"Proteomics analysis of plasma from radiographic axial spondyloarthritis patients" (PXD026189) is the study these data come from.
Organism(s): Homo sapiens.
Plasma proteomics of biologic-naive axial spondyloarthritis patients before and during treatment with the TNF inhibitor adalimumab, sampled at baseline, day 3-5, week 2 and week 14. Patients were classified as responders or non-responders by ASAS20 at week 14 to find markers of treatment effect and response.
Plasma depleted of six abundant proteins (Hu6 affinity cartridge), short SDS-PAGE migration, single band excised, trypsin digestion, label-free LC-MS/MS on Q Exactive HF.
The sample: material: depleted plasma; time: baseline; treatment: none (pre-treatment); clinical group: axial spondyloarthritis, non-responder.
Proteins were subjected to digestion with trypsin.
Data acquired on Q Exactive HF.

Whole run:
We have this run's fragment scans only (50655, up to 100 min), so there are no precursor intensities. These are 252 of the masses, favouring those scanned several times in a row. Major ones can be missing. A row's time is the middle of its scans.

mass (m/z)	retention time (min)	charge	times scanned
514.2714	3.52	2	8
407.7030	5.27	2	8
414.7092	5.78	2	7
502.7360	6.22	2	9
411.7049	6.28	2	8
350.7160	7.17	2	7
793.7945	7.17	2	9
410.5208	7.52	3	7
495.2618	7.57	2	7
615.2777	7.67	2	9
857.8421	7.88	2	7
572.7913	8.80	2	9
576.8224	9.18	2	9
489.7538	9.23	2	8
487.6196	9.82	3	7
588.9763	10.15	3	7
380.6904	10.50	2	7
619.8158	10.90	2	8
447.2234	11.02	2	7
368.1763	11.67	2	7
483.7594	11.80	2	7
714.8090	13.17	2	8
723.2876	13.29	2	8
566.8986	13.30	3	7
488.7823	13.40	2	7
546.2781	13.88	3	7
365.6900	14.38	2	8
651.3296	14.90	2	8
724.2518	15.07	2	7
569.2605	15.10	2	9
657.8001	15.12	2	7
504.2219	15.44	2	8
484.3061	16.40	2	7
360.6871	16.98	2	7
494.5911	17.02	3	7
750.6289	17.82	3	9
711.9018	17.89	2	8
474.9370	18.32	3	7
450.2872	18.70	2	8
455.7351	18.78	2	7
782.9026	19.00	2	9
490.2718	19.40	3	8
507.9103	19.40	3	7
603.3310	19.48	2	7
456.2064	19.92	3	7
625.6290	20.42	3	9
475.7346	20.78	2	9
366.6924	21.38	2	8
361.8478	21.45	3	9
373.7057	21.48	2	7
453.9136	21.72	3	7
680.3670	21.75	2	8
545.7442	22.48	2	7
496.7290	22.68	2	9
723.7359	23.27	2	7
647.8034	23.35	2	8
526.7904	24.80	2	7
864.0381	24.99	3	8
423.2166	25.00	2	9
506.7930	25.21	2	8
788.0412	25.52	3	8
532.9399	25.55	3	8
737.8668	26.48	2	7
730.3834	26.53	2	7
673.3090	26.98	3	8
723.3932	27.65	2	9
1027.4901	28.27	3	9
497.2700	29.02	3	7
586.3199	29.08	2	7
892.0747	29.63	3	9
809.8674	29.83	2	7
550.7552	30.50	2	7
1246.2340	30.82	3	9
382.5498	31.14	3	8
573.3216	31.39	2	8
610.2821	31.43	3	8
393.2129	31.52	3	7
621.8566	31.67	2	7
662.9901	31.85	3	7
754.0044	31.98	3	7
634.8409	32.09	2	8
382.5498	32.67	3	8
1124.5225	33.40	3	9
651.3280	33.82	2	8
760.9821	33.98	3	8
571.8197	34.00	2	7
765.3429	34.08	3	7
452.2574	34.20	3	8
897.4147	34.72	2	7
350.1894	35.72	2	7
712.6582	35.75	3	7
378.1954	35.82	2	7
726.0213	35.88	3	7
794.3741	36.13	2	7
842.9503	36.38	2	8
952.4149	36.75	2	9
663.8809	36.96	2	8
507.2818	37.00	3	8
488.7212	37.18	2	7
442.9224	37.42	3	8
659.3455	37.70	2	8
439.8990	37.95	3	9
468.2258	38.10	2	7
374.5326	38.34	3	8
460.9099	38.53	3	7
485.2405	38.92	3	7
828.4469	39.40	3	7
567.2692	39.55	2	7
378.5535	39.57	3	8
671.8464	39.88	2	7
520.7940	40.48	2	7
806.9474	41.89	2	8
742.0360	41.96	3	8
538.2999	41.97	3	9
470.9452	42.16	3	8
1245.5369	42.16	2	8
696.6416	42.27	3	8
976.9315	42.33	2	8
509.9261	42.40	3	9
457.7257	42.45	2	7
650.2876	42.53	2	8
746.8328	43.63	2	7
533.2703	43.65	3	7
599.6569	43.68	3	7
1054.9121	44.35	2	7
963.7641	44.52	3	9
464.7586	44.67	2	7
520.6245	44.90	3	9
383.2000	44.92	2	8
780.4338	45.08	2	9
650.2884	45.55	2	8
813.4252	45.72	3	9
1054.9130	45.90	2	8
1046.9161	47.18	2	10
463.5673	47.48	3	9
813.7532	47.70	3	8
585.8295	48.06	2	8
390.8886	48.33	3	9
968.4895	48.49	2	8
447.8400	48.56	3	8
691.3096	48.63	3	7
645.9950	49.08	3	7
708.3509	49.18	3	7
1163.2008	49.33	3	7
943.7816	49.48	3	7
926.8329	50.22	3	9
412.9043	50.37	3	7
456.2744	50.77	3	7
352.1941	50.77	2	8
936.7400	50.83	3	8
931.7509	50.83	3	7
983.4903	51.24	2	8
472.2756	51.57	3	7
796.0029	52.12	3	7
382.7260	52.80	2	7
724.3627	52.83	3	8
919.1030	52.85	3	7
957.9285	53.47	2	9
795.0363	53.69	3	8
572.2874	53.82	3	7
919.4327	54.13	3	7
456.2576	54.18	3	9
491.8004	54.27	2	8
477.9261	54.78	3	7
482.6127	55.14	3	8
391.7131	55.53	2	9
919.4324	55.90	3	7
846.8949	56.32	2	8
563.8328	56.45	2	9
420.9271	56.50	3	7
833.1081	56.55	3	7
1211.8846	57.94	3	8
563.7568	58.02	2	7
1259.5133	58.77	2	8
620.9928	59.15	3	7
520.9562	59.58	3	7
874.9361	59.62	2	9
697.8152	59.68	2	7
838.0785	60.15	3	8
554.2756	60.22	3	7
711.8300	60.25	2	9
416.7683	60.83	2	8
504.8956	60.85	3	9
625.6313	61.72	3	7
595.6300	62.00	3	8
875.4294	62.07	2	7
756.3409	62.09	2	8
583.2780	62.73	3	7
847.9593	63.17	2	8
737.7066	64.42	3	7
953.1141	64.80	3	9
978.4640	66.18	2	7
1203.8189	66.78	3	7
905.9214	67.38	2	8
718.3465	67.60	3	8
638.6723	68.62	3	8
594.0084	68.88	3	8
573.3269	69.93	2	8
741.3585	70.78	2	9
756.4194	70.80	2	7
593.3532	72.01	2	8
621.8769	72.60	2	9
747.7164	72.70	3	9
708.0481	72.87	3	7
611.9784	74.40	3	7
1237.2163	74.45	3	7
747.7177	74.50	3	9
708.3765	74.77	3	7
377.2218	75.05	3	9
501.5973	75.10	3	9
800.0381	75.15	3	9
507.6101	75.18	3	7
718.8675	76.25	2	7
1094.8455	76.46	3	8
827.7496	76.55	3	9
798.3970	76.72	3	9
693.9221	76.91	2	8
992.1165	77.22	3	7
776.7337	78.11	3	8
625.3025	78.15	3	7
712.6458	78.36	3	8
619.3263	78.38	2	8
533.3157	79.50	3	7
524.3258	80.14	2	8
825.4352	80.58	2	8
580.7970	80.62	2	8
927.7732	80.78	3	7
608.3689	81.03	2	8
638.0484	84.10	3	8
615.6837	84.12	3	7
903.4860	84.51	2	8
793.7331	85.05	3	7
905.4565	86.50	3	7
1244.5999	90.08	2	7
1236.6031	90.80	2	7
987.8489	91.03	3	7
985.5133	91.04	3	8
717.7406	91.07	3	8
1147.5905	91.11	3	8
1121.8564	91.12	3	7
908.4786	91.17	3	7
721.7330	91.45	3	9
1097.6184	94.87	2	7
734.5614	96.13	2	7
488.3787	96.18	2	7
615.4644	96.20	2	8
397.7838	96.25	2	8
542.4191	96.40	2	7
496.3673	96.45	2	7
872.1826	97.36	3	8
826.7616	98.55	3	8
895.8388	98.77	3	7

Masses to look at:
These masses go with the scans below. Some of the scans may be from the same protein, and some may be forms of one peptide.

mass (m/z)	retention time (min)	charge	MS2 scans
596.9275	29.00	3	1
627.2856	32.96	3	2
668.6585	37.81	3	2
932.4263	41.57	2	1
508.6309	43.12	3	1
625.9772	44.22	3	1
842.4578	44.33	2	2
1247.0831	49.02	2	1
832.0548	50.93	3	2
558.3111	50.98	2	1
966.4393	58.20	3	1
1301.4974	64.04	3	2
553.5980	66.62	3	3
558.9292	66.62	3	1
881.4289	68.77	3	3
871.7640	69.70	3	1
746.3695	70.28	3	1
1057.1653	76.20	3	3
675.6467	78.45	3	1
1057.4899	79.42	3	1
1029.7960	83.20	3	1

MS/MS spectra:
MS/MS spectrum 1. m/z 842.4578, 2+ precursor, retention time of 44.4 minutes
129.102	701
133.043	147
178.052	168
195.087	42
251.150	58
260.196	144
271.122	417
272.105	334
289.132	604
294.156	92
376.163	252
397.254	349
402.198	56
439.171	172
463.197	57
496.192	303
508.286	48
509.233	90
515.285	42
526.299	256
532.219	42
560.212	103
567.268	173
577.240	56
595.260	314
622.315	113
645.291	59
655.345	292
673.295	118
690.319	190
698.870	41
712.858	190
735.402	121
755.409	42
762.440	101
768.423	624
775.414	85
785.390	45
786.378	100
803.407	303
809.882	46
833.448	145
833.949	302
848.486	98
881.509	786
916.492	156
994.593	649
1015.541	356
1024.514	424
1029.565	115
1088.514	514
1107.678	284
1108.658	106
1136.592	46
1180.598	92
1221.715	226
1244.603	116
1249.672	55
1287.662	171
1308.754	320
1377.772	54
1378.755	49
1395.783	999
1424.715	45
Best candidate: C[+57.0215]KSSNLIILEEHLK
Assignment confidence: confident
Explained peaks:
- 260.196: y2
- 397.254: y3
- 526.299: y4
- 655.345: y5
- 768.423: y6
- 881.509: y7
- 994.593: y8
- 1107.678: y9
- 1221.715: y10
- 1308.754: y11
- 1395.783: y12
- 762.440: y13++
- 289.132: b2
- 376.163: b3
- 463.197: b4
- 577.240: b5
- 690.319: b6
- 803.407: b7
- 916.492: b8
- 1029.565: b9
- 515.285: b9++
- 1287.662: b11
- 1424.715: b12
- 712.858: b12++
- 129.102: y1-H2O
- 508.286: y4-H2O
- 1377.772: y12-H2O
- 1378.755: y12-NH3
- 271.122: b2-H2O
- 272.105: b2-NH3
- 560.212: b5-NH3
- 673.295: b6-NH3
- 785.390: b7-H2O
- 786.378: b7-NH3
- 133.043: a1
- 775.414: a7
- 833.448: parent-H2O++
- 833.949: parent-NH3++
- 251.150: HL internal
- 402.198: SSNL internal
- 509.233: LEEH internal

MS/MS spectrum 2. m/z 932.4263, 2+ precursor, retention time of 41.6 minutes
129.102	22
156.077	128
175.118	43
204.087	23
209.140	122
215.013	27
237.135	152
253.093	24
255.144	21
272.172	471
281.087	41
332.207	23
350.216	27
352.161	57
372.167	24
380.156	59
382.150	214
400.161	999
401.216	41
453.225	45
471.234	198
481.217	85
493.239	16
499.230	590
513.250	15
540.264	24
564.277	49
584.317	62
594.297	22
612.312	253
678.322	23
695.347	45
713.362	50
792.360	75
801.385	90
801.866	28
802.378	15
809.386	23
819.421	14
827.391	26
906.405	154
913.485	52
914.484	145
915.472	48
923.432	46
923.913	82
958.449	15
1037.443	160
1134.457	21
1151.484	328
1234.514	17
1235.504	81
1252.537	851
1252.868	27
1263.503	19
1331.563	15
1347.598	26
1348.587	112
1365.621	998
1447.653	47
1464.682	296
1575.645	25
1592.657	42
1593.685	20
Best candidate: FDHVITNMNNNYEPR
Assignment confidence: confident
Explained peaks:
- 175.118: y1
- 272.172: y2
- 401.216: y3
- 564.277: y4
- 678.322: y5
- 792.360: y6
- 906.405: y7
- 1037.443: y8
- 1151.484: y9
- 1252.537: y10
- 1365.621: y11
- 1464.682: y12
- 801.385: y13++
- 400.161: b3
- 499.230: b4
- 612.312: b5
- 713.362: b6
- 827.391: b7
- 958.449: b8
- 1592.657: b13
- 255.144: y2-NH3
- 1134.457: y9-NH3
- 1234.514: y10-H2O
- 1235.504: y10-NH3
- 1347.598: y11-H2O
- 1348.587: y11-NH3
- 1447.653: y12-NH3
- 382.150: b3-H2O
- 481.217: b4-H2O
- 594.297: b5-H2O
- 695.347: b6-H2O
- 809.386: b7-H2O
- 1575.645: b13-NH3
- 372.167: a3
- 471.234: a4
- 584.317: a5
- 923.432: parent-H2O++
- 923.913: parent-NH3++
- 209.140: HV-CO internal
- 237.135: HV internal
- 253.093: DH internal
- 350.216: HVI internal
- 352.161: DHV internal

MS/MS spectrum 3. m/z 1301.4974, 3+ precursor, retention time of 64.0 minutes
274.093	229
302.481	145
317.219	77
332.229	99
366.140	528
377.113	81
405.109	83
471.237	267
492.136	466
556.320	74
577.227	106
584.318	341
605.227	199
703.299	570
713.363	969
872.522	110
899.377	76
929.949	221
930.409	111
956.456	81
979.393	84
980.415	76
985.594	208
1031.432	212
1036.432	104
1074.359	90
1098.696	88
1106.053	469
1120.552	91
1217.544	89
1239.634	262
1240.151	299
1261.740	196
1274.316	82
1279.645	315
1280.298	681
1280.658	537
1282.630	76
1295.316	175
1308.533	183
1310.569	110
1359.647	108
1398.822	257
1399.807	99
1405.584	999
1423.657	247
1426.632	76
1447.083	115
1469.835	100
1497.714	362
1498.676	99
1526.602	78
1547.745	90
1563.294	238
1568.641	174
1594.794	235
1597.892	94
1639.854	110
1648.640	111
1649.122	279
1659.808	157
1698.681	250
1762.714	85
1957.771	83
Best candidate: SC[+57.0215]EDIDEC[+57.0215]SENM[+15.9949]C[+57.0215]AQLC[+57.0215]VNYPGGYTC[+57.0215]YC[+57.0215]DGKK selected as M+3
Assignment confidence: doubtful
Other candidates: SC[+57.0215]EDIDEC[+57.0215]SENM[+15.9949]C[+57.0215]AQLC[+57.0215]VN[+0.9840]YPGGYTC[+57.0215]YC[+57.0215]DGKK selected as M+2 - doubtful; SC[+57.0215]EDIDEC[+57.0215]SEN[+0.9840]M[+15.9949]C[+57.0215]AQLC[+57.0215]VNYPGGYTC[+57.0215]YC[+57.0215]DGKK selected as M+2 - doubtful; SC[+57.0215]EDIDEC[+57.0215]SENM[+15.9949]C[+57.0215]AQ[+0.9840]LC[+57.0215]VNYPGGYTC[+57.0215]YC[+57.0215]DGKK selected as M+2 - doubtful
Either deamidation, or the instrument picked a heavier isotope.
Explained peaks for the first candidate:
- 332.229: y3
- 1031.432: y8
- 1308.533: y11
- 1405.584: y12
- 703.299: y12++
- 1568.641: y13
- 377.113: b3
- 492.136: b4
- 605.227: b5
- 577.227: a5
- 405.109: C[+57.0215]ED internal

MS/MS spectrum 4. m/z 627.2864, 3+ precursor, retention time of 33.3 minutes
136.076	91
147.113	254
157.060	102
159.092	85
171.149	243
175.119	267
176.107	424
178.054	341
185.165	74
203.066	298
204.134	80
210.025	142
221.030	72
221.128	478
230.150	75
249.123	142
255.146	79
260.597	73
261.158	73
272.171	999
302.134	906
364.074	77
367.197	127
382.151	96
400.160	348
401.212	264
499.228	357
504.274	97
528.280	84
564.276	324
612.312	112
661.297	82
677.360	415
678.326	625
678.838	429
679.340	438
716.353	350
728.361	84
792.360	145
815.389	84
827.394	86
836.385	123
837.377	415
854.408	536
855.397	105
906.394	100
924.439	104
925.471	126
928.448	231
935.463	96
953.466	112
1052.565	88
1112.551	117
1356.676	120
Against scan 2, the neutral mass is about 16.00 Da heavier. The peaks in common include that scan's b7, y1, y2, y3, y4, y5, y6 and y7.
Best candidate: FDHVITNM[+15.9949]NNNYEPR
Assignment confidence: confident
Explained peaks:
- 175.119: y1
- 272.171: y2
- 401.212: y3
- 564.276: y4
- 678.326: y5
- 792.360: y6
- 906.394: y7
- 400.160: b3
- 499.228: b4
- 612.312: b5
- 827.394: b7
- 255.146: y2-NH3
- 661.297: y5-NH3
- 382.151: b3-H2O
- 136.076: imm. Y

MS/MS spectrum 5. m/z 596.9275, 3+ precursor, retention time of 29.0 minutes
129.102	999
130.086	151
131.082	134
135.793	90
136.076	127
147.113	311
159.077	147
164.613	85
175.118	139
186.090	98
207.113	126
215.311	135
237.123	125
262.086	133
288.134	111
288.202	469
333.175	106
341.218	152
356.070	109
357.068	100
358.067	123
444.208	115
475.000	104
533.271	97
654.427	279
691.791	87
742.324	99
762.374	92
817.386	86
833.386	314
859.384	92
Best candidate: ASFTC[+57.0215]TC[+57.0215]KPGW[+31.9898]QGEK
Assignment confidence: fairly confident
Explained peaks:
- 147.113: y1
- 333.175: y3
- 833.386: y7
- 691.791: y11++
- 742.324: y12++
- 859.384: y14++
- 159.077: b2
- 129.102: y1-H2O
- 130.086: y1-NH3
- 444.208: y4-NH3
- 288.134: b3-H2O
- 131.082: a2

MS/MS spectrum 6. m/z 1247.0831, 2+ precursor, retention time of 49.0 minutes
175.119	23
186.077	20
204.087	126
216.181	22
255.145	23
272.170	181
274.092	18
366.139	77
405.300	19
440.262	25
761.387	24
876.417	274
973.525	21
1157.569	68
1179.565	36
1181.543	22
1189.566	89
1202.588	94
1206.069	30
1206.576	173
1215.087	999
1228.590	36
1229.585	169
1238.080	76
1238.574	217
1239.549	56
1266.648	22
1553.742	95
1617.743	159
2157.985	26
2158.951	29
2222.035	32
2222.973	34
Best candidate: DQTIRFDHVITNM[+15.9949]NNNYEPR
Assignment confidence: tentative
Explained peaks:
- 175.119: y1
- 272.170: y2
- 1617.743: y13
- 1189.566: y19++
- 761.387: b6
- 876.417: b7
- 255.145: y2-NH3
- 1553.742: y13-CH4SO
- 1157.569: y19-CH4SO++
- 2157.985: b18-CH4SO
- 1215.087: parent-CH4SO++
- 1238.080: parent-H2O++
- 1238.574: parent-NH3++

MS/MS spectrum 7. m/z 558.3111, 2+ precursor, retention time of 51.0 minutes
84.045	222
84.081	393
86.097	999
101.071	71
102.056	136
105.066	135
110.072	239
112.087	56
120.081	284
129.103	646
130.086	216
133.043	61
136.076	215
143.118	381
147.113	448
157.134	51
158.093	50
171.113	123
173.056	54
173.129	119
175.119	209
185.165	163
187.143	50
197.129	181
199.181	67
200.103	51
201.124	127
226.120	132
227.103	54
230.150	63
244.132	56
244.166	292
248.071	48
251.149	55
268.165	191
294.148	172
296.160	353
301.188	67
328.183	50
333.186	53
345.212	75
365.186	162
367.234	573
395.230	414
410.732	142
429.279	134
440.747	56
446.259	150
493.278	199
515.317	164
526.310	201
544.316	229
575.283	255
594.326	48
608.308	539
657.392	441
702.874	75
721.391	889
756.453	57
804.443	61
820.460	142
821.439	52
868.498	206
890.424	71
Best candidate: [-17.0265]-QLAVLDKAM[+15.9949]K
Assignment confidence: confident
Explained peaks:
- 147.113: y1
- 294.148: y2
- 365.186: y3
- 493.278: y4
- 608.308: y5
- 721.391: y6
- 820.460: y7
- 410.732: y7++
- 446.259: y8++
- 296.160: b3
- 395.230: b4
- 129.103: y1-H2O
- 130.086: y1-NH3
- 230.150: y2-CH4SO
- 301.188: y3-CH4SO
- 429.279: y4-CH4SO
- 657.392: y6-CH4SO
- 84.045: a1
- 197.129: a2
- 268.165: a3
- 367.234: a4
- 526.310: parent-CH4SO++
- 143.118: AV-CO internal
- 171.113: AV internal
- 84.081: imm. K-NH3
- 86.097: imm. L/I
- 101.071: imm. Q

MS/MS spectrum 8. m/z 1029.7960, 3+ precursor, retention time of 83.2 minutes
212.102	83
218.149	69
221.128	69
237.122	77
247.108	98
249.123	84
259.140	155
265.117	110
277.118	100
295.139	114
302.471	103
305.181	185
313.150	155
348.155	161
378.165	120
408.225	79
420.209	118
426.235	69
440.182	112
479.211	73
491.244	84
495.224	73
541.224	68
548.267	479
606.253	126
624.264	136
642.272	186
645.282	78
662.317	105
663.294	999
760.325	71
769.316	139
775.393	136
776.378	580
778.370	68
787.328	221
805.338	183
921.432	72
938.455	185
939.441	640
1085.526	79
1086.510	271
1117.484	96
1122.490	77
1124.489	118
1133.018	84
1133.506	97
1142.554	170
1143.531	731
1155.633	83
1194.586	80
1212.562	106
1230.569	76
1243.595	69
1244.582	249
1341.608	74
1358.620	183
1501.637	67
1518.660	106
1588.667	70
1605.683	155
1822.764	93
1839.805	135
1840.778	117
Best candidate: M[+15.9949]LLYEC[+57.0215]HPTVC[+57.0215]PAGGRC[+57.0215]QNQC[+57.0215]FSKR selected as M+2
Assignment confidence: doubtful
Other candidates: MLLYEC[+57.0215]HPTVC[+57.0215]P[+15.9949]AGGRC[+57.0215]QNQC[+57.0215]FSKR selected as M+2 - doubtful
The peaks do not settle the modification site.
Explained peaks for the first candidate:
- 939.441: y7
- 1588.667: b13
- 921.432: y7-H2O
- 1122.490: b19-NH3++

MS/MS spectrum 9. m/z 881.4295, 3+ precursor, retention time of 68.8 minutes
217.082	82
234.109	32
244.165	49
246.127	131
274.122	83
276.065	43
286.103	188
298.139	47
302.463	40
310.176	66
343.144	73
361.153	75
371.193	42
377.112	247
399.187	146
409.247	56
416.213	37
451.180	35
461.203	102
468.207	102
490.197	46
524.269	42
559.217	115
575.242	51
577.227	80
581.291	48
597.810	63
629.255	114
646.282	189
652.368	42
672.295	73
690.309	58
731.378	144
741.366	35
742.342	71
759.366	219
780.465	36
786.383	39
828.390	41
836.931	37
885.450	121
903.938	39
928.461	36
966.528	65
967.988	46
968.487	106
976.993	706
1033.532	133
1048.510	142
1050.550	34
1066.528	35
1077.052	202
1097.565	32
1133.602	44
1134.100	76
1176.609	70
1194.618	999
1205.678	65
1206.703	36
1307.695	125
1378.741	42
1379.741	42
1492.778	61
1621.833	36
Best candidate: TDC[+57.0215]LSLPSFENAIPMGEKKDVYK
Assignment confidence: confident
Explained peaks:
- 310.176: y2
- 409.247: y3
- 524.269: y4
- 652.368: y5
- 780.465: y6
- 966.528: y8
- 1097.565: y9
- 1194.618: y10
- 597.810: y10++
- 1307.695: y11
- 1378.741: y12
- 1492.778: y13
- 1621.833: y14
- 928.461: y16++
- 976.993: y17++
- 1033.532: y18++
- 1077.052: y19++
- 1133.602: y20++
- 217.082: b2
- 377.112: b3
- 490.197: b4
- 577.227: b5
- 690.309: b6
- 1176.609: y10-H2O
- 967.988: y17-H2O++
- 968.487: y17-NH3++
- 559.217: b5-H2O
- 672.295: b6-H2O
- 246.127: C[+57.0215]L-CO internal
- 274.122: C[+57.0215]L internal
- 276.065: DC[+57.0215] internal
- 343.144: C[+57.0215]LS-H2O internal
- 361.153: C[+57.0215]LS internal
- 461.203: PSFE internal
- 575.242: PSFEN internal
- 646.282: PSFENA internal
- 1134.100: y20++ M+1
- 1379.741: y12 M+1

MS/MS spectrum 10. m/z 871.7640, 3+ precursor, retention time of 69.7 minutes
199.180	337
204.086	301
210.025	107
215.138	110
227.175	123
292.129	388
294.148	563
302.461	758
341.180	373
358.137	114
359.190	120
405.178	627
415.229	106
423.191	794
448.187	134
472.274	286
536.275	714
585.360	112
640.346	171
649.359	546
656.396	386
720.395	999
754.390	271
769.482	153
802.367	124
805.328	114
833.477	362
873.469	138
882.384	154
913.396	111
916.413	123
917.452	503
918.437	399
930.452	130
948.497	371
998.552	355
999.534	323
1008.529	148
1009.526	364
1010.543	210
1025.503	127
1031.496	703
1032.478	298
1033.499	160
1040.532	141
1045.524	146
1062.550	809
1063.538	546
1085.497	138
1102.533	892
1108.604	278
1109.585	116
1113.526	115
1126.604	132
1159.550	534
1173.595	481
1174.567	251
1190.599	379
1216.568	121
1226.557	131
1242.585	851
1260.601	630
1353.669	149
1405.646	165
Best candidate: IIFHENYNAGTYQNDIALIEM[+15.9949]K
Assignment confidence: confident
Explained peaks:
- 294.148: y2
- 423.191: y3
- 536.275: y4
- 649.359: y5
- 720.395: y6
- 833.477: y7
- 1062.550: y9
- 1190.599: y10
- 1353.669: y11
- 930.452: y16++
- 227.175: b2
- 640.346: b5
- 754.390: b6
- 917.452: b7
- 1031.496: b8
- 1102.533: b9
- 1159.550: b10
- 1260.601: b11
- 359.190: y3-CH4SO
- 405.178: y3-H2O
- 472.274: y4-CH4SO
- 585.360: y5-CH4SO
- 656.396: y6-CH4SO
- 769.482: y7-CH4SO
- 998.552: y9-CH4SO
- 1045.524: y9-NH3
- 1126.604: y10-CH4SO
- 1085.497: b9-NH3
- 1242.585: b11-H2O
- 1405.646: b12-H2O
- 882.384: b15-NH3++
- 199.180: a2
- 292.129: YQ internal
- 358.137: QND internal

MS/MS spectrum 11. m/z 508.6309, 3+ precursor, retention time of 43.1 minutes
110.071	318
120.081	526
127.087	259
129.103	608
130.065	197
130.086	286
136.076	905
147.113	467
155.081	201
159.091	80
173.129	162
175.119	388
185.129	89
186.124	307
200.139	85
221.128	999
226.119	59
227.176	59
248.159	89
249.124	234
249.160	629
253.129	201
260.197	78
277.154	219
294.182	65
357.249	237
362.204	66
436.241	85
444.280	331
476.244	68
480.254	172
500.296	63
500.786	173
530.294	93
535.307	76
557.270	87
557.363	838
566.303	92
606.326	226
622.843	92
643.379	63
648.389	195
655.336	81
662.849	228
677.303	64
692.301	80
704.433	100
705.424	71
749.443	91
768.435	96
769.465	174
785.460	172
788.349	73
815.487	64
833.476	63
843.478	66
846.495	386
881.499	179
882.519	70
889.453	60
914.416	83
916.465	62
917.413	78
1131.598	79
Against scan 1, this peptide measures about 160.03 Da lighter. The peaks in common include that scan's y2, y5, y6 and y7. Shifted by that mass: that scan's b6 to 530.294 (b5 here), b7 to 643.379 (b6 here).
Best candidate: KSSNLIILEEHLK
Assignment confidence: leaning
Explained peaks:
- 147.113: y1
- 260.197: y2
- 655.336: y5
- 768.435: y6
- 881.499: y7
- 530.294: b5
- 643.379: b6
- 129.103: y1-H2O
- 130.086: y1-NH3
- 110.071: imm. H

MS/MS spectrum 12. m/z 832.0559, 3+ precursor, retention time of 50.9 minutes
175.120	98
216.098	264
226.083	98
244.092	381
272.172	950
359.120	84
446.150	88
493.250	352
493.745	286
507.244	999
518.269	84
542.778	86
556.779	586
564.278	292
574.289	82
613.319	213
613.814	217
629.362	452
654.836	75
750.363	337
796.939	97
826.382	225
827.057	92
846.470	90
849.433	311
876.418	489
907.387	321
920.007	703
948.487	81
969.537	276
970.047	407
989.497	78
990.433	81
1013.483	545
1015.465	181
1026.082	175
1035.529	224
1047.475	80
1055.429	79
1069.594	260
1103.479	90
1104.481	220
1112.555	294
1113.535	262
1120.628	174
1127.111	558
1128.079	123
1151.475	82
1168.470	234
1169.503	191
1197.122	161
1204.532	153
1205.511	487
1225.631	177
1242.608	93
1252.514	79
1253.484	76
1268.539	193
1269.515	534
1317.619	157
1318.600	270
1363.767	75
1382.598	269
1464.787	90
Relative to scan 4, this peptide measures about 614.31 Da heavier. Shared peaks include scan 4's y1, y2 and y4.
Best candidate: DQTIRFDHVITNM[+15.9949]NNN[+0.9840]YEPR
Assignment confidence: tentative
Other candidates: DQTIRFDHVITNM[+15.9949]NN[+0.9840]NYEPR - doubtful; DQTIRFDHVITNM[+15.9949]N[+0.9840]NNYEPR - doubtful
The peaks do not settle the modification site.
Explained peaks for the first candidate:
- 175.120: y1
- 272.172: y2
- 564.278: y4
- 907.387: y7
- 1168.470: y9
- 1269.515: y10
- 1382.598: y11
- 244.092: b2
- 876.418: b7
- 1013.483: b8
- 507.244: b8++
- 1112.555: b9
- 556.779: b9++
- 1225.631: b10
- 613.319: b10++
- 1047.475: b17++
- 990.433: y8-CH4SO
- 1205.511: y10-CH4SO
- 1318.600: y11-CH4SO
- 226.083: b2-H2O
- 654.836: b11-H2O++
- 1103.479: b18-NH3++
- 216.098: a2
- 826.382: parent-NH3+++

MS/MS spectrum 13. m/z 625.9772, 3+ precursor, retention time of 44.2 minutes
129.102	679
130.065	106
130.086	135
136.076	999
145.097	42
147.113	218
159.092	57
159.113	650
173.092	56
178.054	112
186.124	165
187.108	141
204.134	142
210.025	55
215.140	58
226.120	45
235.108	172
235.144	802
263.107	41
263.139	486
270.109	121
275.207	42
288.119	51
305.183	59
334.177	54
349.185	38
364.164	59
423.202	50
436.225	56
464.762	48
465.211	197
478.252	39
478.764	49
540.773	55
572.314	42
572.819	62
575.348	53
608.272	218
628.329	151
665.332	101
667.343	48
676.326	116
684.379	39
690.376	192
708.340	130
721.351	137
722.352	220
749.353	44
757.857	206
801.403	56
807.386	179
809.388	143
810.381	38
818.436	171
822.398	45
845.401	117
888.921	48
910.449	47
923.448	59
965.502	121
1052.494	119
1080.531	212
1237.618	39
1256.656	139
Best candidate: VYVYNGKETTLGDMTGK
Assignment confidence: confident
Explained peaks:
- 147.113: y1
- 204.134: y2
- 305.183: y3
- 436.225: y4
- 608.272: y6
- 721.351: y7
- 822.398: y8
- 923.448: y9
- 1052.494: y10
- 1237.618: y12
- 676.326: y13++
- 757.857: y14++
- 807.386: y15++
- 888.921: y16++
- 263.139: b2
- 129.102: y1-H2O
- 130.086: y1-NH3
- 186.124: y2-H2O
- 187.108: y2-NH3
- 749.353: y14-NH3++
- 235.144: a2
- 215.140: TL internal
- 136.076: imm. Y

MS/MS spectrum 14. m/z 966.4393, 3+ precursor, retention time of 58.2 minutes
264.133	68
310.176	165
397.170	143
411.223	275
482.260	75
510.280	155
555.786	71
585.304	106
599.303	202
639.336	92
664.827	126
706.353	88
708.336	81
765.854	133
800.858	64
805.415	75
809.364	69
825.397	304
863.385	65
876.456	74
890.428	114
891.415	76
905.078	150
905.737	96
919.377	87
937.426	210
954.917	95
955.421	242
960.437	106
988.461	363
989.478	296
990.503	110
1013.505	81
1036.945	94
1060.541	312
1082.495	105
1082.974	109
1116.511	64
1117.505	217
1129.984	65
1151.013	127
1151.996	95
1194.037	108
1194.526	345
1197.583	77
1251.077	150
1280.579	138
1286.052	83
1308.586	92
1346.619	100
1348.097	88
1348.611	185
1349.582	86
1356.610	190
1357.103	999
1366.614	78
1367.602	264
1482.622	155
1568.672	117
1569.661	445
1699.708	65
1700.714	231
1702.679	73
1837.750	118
Best candidate: MHQSLTQQRSSDMSLPDSM[+15.9949]GAFN[+0.9840]RR
Assignment confidence: doubtful
Explained peaks:
- 1700.714: y15
- 1151.013: y20++
- 1251.077: y22++
- 397.170: b3
- 555.786: b9++
- 1197.583: b10
- 599.303: b10++
- 765.854: b13++
- 809.364: b14++
- 1117.505: b20++
- 937.426: b8-NH3
- 800.858: b14-NH3++
- 960.437: parent-H2O+++

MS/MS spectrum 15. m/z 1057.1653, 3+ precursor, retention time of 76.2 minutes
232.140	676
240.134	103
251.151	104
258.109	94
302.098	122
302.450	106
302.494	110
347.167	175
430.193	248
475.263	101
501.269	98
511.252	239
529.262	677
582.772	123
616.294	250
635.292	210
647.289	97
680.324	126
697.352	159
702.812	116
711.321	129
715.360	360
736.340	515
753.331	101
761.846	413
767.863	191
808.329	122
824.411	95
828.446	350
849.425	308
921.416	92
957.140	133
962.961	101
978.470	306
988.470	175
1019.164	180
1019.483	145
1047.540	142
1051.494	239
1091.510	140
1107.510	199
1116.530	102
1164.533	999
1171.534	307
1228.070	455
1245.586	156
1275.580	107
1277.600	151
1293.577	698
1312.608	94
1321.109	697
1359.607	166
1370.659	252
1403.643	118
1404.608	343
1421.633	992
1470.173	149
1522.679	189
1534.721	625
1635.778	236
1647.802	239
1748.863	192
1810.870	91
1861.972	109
Best candidate: DGEKVSVLC[+57.0215]QENYLIQEGEEITC[+57.0215]KDGR
Assignment confidence: confident
Explained peaks:
- 232.140: y2
- 347.167: y3
- 475.263: y4
- 635.292: y5
- 736.340: y6
- 849.425: y7
- 978.470: y8
- 1107.510: y9
- 1164.533: y10
- 582.772: y10++
- 1293.577: y11
- 647.289: y11++
- 1421.633: y12
- 711.321: y12++
- 1534.721: y13
- 767.863: y13++
- 1647.802: y14
- 824.411: y14++
- 1810.870: y15
- 962.961: y16++
- 1091.510: y18++
- 1171.534: y19++
- 1228.070: y20++
- 1277.600: y21++
- 1321.109: y22++
- 1370.659: y23++
- 302.098: b3
- 430.193: b4
- 529.262: b5
- 616.294: b6
- 715.360: b7
- 828.446: b8
- 988.470: b9
- 1116.530: b10
- 1245.586: b11
- 1359.607: b12
- 1522.679: b13
- 761.846: b13++
- 1635.778: b14
- 1748.863: b15
- 1275.580: y11-H2O
- 1404.608: y12-NH3
- 702.812: y12-NH3++
- 1312.608: y22-NH3++
- 511.252: b5-H2O
- 697.352: b7-H2O
- 753.331: b13-NH3++
- 501.269: a5
- 1051.494: parent-NH3+++
- 258.109: QE internal

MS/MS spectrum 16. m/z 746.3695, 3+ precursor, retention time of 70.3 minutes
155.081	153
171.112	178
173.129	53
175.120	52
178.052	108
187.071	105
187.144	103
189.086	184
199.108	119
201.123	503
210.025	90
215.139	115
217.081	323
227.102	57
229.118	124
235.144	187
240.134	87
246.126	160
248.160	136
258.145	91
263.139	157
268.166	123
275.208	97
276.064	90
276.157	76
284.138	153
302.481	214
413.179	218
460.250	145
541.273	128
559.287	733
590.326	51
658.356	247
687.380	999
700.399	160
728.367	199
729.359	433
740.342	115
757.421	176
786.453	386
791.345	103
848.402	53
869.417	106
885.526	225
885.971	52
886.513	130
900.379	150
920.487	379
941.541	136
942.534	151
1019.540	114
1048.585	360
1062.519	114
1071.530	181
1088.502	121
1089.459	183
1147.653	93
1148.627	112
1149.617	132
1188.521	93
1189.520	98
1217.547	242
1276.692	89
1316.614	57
Best candidate: LGQSLDC[+57.0215]N[+0.9840]AEVYVVPWEKK selected as M+1
Assignment confidence: fairly confident
Explained peaks:
- 275.208: y2
- 590.326: y4
- 687.380: y5
- 786.453: y6
- 885.526: y7
- 1048.585: y8
- 1147.653: y9
- 1276.692: y10
- 869.417: y14++
- 171.112: b2
- 1089.459: b10
- 1188.521: b11
- 413.179: PWE internal
- 1189.520: b11 M+1

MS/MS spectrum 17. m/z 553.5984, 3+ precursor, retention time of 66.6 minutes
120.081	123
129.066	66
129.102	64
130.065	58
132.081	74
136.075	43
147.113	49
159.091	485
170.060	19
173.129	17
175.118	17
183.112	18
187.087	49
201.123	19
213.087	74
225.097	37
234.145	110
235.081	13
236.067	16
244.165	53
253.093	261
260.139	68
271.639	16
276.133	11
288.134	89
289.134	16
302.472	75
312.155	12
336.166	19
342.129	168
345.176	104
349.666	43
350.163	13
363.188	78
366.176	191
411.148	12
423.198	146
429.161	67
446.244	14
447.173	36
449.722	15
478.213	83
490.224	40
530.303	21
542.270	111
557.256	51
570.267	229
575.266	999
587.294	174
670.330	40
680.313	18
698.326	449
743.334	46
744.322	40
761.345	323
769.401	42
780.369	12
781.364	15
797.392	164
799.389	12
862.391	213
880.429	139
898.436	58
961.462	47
Best candidate: DHLGFQVTWPDESK
Assignment confidence: confident
Explained peaks:
- 147.113: y1
- 234.145: y2
- 363.188: y3
- 478.213: y4
- 575.266: y5
- 288.134: y5++
- 761.345: y6
- 862.391: y7
- 961.462: y8
- 253.093: b2
- 366.176: b3
- 423.198: b4
- 570.267: b5
- 698.326: b6
- 349.666: b6++
- 797.392: b7
- 898.436: b8
- 449.722: b8++
- 129.102: y1-H2O
- 345.176: y3-H2O
- 557.256: y5-H2O
- 743.334: y6-H2O
- 744.322: y6-NH3
- 235.081: b2-H2O
- 680.313: b6-H2O
- 780.369: b7-NH3
- 880.429: b8-H2O
- 225.097: a2
- 542.270: a5
- 670.330: a6
- 769.401: a7
- 173.129: VT-CO internal
- 183.112: VT-H2O internal
- 201.123: VT internal
- 213.087: PD internal
- 276.133: FQ internal
- 342.129: PDE internal
- 429.161: PDES internal
- 120.081: imm. F
- 159.091: imm. W

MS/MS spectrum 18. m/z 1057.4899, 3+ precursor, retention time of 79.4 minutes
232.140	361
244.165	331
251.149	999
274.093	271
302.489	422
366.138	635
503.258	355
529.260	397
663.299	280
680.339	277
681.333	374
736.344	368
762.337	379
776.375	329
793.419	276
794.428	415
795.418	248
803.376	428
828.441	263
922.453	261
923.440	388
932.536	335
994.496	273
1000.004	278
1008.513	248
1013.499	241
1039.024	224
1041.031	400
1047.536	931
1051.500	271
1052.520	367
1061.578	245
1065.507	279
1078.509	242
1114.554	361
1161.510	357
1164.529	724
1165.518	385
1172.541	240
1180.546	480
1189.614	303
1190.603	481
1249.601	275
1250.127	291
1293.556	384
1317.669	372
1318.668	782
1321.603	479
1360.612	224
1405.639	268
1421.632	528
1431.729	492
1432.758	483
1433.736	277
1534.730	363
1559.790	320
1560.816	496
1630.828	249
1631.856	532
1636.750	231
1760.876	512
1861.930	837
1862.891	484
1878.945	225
Against scan 15, the neutral mass is about 0.97 Da heavier. The peaks in common include scan 15's b5, b8, y2, y6, y10, y11, y12 and y13. Shifted by that mass, divided by the ion's charge: that scan's b13++ to 762.337, b14 to 1636.750, y22++ to 1321.603.
Best candidate: DGEKVSVLC[+57.0215]Q[+0.9840]ENYLIQEGEEITC[+57.0215]KDGR
Assignment confidence: tentative
Other candidates: DGEKVSVLC[+57.0215]QEN[+0.9840]YLIQEGEEITC[+57.0215]KDGR - doubtful
The peaks do not settle the modification site.
Explained peaks for the first candidate:
- 232.140: y2
- 736.344: y6
- 1164.529: y10
- 1293.556: y11
- 1421.632: y12
- 1534.730: y13
- 1321.603: y22++
- 529.260: b5
- 828.441: b8
- 1360.612: b12
- 762.337: b13++
- 1636.750: b14
- 1161.510: b20++

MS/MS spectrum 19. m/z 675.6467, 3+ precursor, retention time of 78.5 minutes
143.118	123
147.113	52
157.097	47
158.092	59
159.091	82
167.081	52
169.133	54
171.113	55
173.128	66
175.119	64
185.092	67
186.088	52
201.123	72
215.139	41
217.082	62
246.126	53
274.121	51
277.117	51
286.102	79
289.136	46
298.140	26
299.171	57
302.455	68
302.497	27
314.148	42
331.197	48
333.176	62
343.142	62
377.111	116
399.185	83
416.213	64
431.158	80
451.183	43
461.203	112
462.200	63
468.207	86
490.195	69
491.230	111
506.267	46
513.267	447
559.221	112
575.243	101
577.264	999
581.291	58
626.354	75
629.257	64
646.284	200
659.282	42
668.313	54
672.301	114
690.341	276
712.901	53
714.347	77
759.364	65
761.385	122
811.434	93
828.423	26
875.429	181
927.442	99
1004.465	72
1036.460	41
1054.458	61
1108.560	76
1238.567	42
Against scan 9, the neutral mass is about 617.35 Da lighter. Shared peaks include that scan's b2, b3 and b4. Moved by the same mass, divided by the ion's charge: scan 9's y10 to 577.264 (y5 here), y10++ to 289.136 (y5++ here), y11 to 690.341 (y6 here), y12 to 761.385 (y7 here), y13 to 875.429 (y8 here).
Best candidate: TDC[+57.0215]LSLPSFENAIPM[+15.9949]GEK
Assignment confidence: confident
Explained peaks:
- 147.113: y1
- 333.176: y3
- 577.264: y5
- 289.136: y5++
- 690.341: y6
- 761.385: y7
- 875.429: y8
- 1004.465: y9
- 1238.567: y11
- 668.313: y12++
- 217.082: b2
- 377.111: b3
- 490.195: b4
- 416.213: y4-CH4SO
- 462.200: y4-H2O
- 513.267: y5-CH4SO
- 626.354: y6-CH4SO
- 811.434: y8-CH4SO
- 759.364: y14-H2O++
- 559.221: b5-H2O
- 672.301: b6-H2O
- 157.097: PS-CO internal
- 158.092: NA-CO internal
- 167.081: PS-H2O internal
- 173.128: LS-CO internal
- 185.092: PS internal
- 186.088: NA internal
- 201.123: LS internal
- 246.126: C[+57.0215]L-CO internal
- 274.121: C[+57.0215]L internal
- 277.117: FE internal
- 299.171: NAI internal
- 431.158: PM[+15.9949]GE internal
- 461.203: PSFE internal
- 575.243: PSFEN internal
- 646.284: PSFENA internal

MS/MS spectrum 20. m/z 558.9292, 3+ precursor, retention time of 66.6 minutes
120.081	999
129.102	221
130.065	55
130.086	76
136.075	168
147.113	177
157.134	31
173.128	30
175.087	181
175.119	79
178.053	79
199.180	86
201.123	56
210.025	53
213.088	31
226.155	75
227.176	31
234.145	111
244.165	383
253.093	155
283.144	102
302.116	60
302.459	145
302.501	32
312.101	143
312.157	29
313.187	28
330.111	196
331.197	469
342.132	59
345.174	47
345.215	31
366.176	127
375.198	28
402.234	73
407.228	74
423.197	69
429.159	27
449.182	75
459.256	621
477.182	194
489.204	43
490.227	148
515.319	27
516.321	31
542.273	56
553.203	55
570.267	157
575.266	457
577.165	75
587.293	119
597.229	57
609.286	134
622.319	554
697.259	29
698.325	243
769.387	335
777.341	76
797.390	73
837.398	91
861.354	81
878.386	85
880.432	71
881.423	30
Compared with scan 17, this peptide measures about 15.99 Da heavier. Shared peaks include that scan's b3, b4, b5, b6, b7, y1, y2 and y5. Moved by the same mass: scan 17's y6 to 777.341, y7 to 878.386.
Best candidate: DHLGFQVTW[+15.9949]PDESK
Assignment confidence: fairly confident
Explained peaks:
- 147.113: y1
- 234.145: y2
- 575.266: y5
- 777.341: y6
- 878.386: y7
- 253.093: b2
- 366.176: b3
- 423.197: b4
- 570.267: b5
- 698.325: b6
- 797.390: b7
- 129.102: y1-H2O
- 130.086: y1-NH3
- 345.174: y3-H2O
- 861.354: y7-NH3
- 880.432: b8-H2O
- 542.273: a5
- 342.132: PDE internal
- 429.159: PDES internal
- 120.081: imm. F

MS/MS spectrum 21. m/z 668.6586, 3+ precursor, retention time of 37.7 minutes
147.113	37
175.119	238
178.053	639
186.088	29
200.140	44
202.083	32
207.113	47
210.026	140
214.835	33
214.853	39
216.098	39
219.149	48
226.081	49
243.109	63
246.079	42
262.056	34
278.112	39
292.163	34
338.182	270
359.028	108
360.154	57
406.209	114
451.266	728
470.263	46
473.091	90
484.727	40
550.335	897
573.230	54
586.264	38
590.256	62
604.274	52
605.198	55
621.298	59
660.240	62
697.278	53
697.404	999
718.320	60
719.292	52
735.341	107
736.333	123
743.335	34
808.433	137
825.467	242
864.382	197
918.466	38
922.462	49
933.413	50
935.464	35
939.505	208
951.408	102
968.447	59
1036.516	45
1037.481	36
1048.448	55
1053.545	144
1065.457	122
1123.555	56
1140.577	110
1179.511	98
Best candidate: KYNSQNQ[+0.9840]SNNQFVLYR
Assignment confidence: tentative
Other candidates: KYNSQN[+0.9840]QSNNQFVLYR - tentative; KYNSQ[+0.9840]NQSNNQFVLYR - doubtful
The peaks do not settle the modification site.
Explained peaks for the first candidate:
- 175.119: y1
- 338.182: y2
- 451.266: y3
- 550.335: y4
- 697.404: y5
- 825.467: y6
- 939.505: y7
- 470.263: y7++
- 1053.545: y8
- 1140.577: y9
- 292.163: b2
- 406.209: b3
- 621.298: b5
- 735.341: b6
- 864.382: b7
- 951.408: b8
- 1065.457: b9
- 1179.511: b10
- 590.256: b10++
- 808.433: y6-NH3
- 1036.516: y8-NH3
- 1123.555: y9-NH3
- 604.274: b5-NH3
- 718.320: b6-NH3
- 933.413: b8-H2O
- 1048.448: b9-NH3
- 202.083: NS internal
- 216.098: SQ internal
- 243.109: QN internal
- 278.112: YN internal

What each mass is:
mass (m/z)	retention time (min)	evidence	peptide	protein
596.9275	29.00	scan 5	ASFTC[+57.0215]TC[+57.0215]KPGW[+31.9898]QGEK	PROS1
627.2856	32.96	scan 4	FDHVITNM[+15.9949]NNNYEPR	C1QB
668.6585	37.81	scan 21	KYNSQNQ[+0.9840]SNNQFVLYR (site uncertain)	KNG1
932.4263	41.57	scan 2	FDHVITNMNNNYEPR	C1QB
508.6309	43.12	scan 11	KSSNLIILEEHLK (uncertain)	CFH, if the peptide is right
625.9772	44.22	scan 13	VYVYNGKETTLGDMTGK	GPLD1
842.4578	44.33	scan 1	C[+57.0215]KSSNLIILEEHLK	CFH
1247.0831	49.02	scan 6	DQTIRFDHVITNM[+15.9949]NNNYEPR (only a guess)	C1QB, if the peptide is right
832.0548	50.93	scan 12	DQTIRFDHVITNM[+15.9949]NNN[+0.9840]YEPR (site uncertain)	C1QB
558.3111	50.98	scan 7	[-17.0265]-QLAVLDKAM[+15.9949]K	PROS1
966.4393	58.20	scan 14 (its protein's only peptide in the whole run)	MHQSLTQQRSSDMSLPDSM[+15.9949]GAFN[+0.9840]RR (only a guess)	TMEM255A, if the peptide is right (rests on one peptide)
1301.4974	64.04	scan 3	SC[+57.0215]EDIDEC[+57.0215]SENM[+15.9949]C[+57.0215]AQLC[+57.0215]VNYPGGYTC[+57.0215]YC[+57.0215]DGKK selected as M+3 (uncertain)	PROS1
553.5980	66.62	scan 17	DHLGFQVTWPDESK	CPN2
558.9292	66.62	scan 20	DHLGFQVTW[+15.9949]PDESK	CPN2
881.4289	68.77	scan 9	TDC[+57.0215]LSLPSFENAIPMGEKKDVYK	CFH
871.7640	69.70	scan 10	IIFHENYNAGTYQNDIALIEM[+15.9949]K	CFI
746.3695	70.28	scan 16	LGQSLDC[+57.0215]N[+0.9840]AEVYVVPWEKK selected as M+1	KNG1
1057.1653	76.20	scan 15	DGEKVSVLC[+57.0215]QENYLIQEGEEITC[+57.0215]KDGR	CFH
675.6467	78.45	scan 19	TDC[+57.0215]LSLPSFENAIPM[+15.9949]GEK	CFH
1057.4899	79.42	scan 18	DGEKVSVLC[+57.0215]Q[+0.9840]ENYLIQEGEEITC[+57.0215]KDGR (site uncertain)	CFH
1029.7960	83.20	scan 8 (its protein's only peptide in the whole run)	M[+15.9949]LLYEC[+57.0215]HPTVC[+57.0215]PAGGRC[+57.0215]QNQC[+57.0215]FSKR selected as M+2 (only a guess)	NSD1, if the peptide is right (rests on one peptide)

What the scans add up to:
- Scans 1, 9, 15, 18 and 19: 4 peptides of Complement factor H (CFH, P08603). These scans cover residues 753-766, 831-857 and 987-1009 of its 1231 residues. Scan 11 may belong here too.
- Scans 2, 4 and 12: 2 peptides of Complement C1q subcomponent subunit B (C1QB, P02746). These scans cover residues 137-156 of its 253 residues. Scan 6 may belong here too.
- Scans 3, 5 and 7: 3 peptides of Vitamin K-dependent protein S (PROS1, P07225). These scans cover residues 139-153, 240-271 and 603-612 of its 676 residues.
- Scans 16 and 21: 2 peptides of Kininogen-1 (KNG1, P01042). These scans cover residues 43-58 and 345-363 of its 644 residues.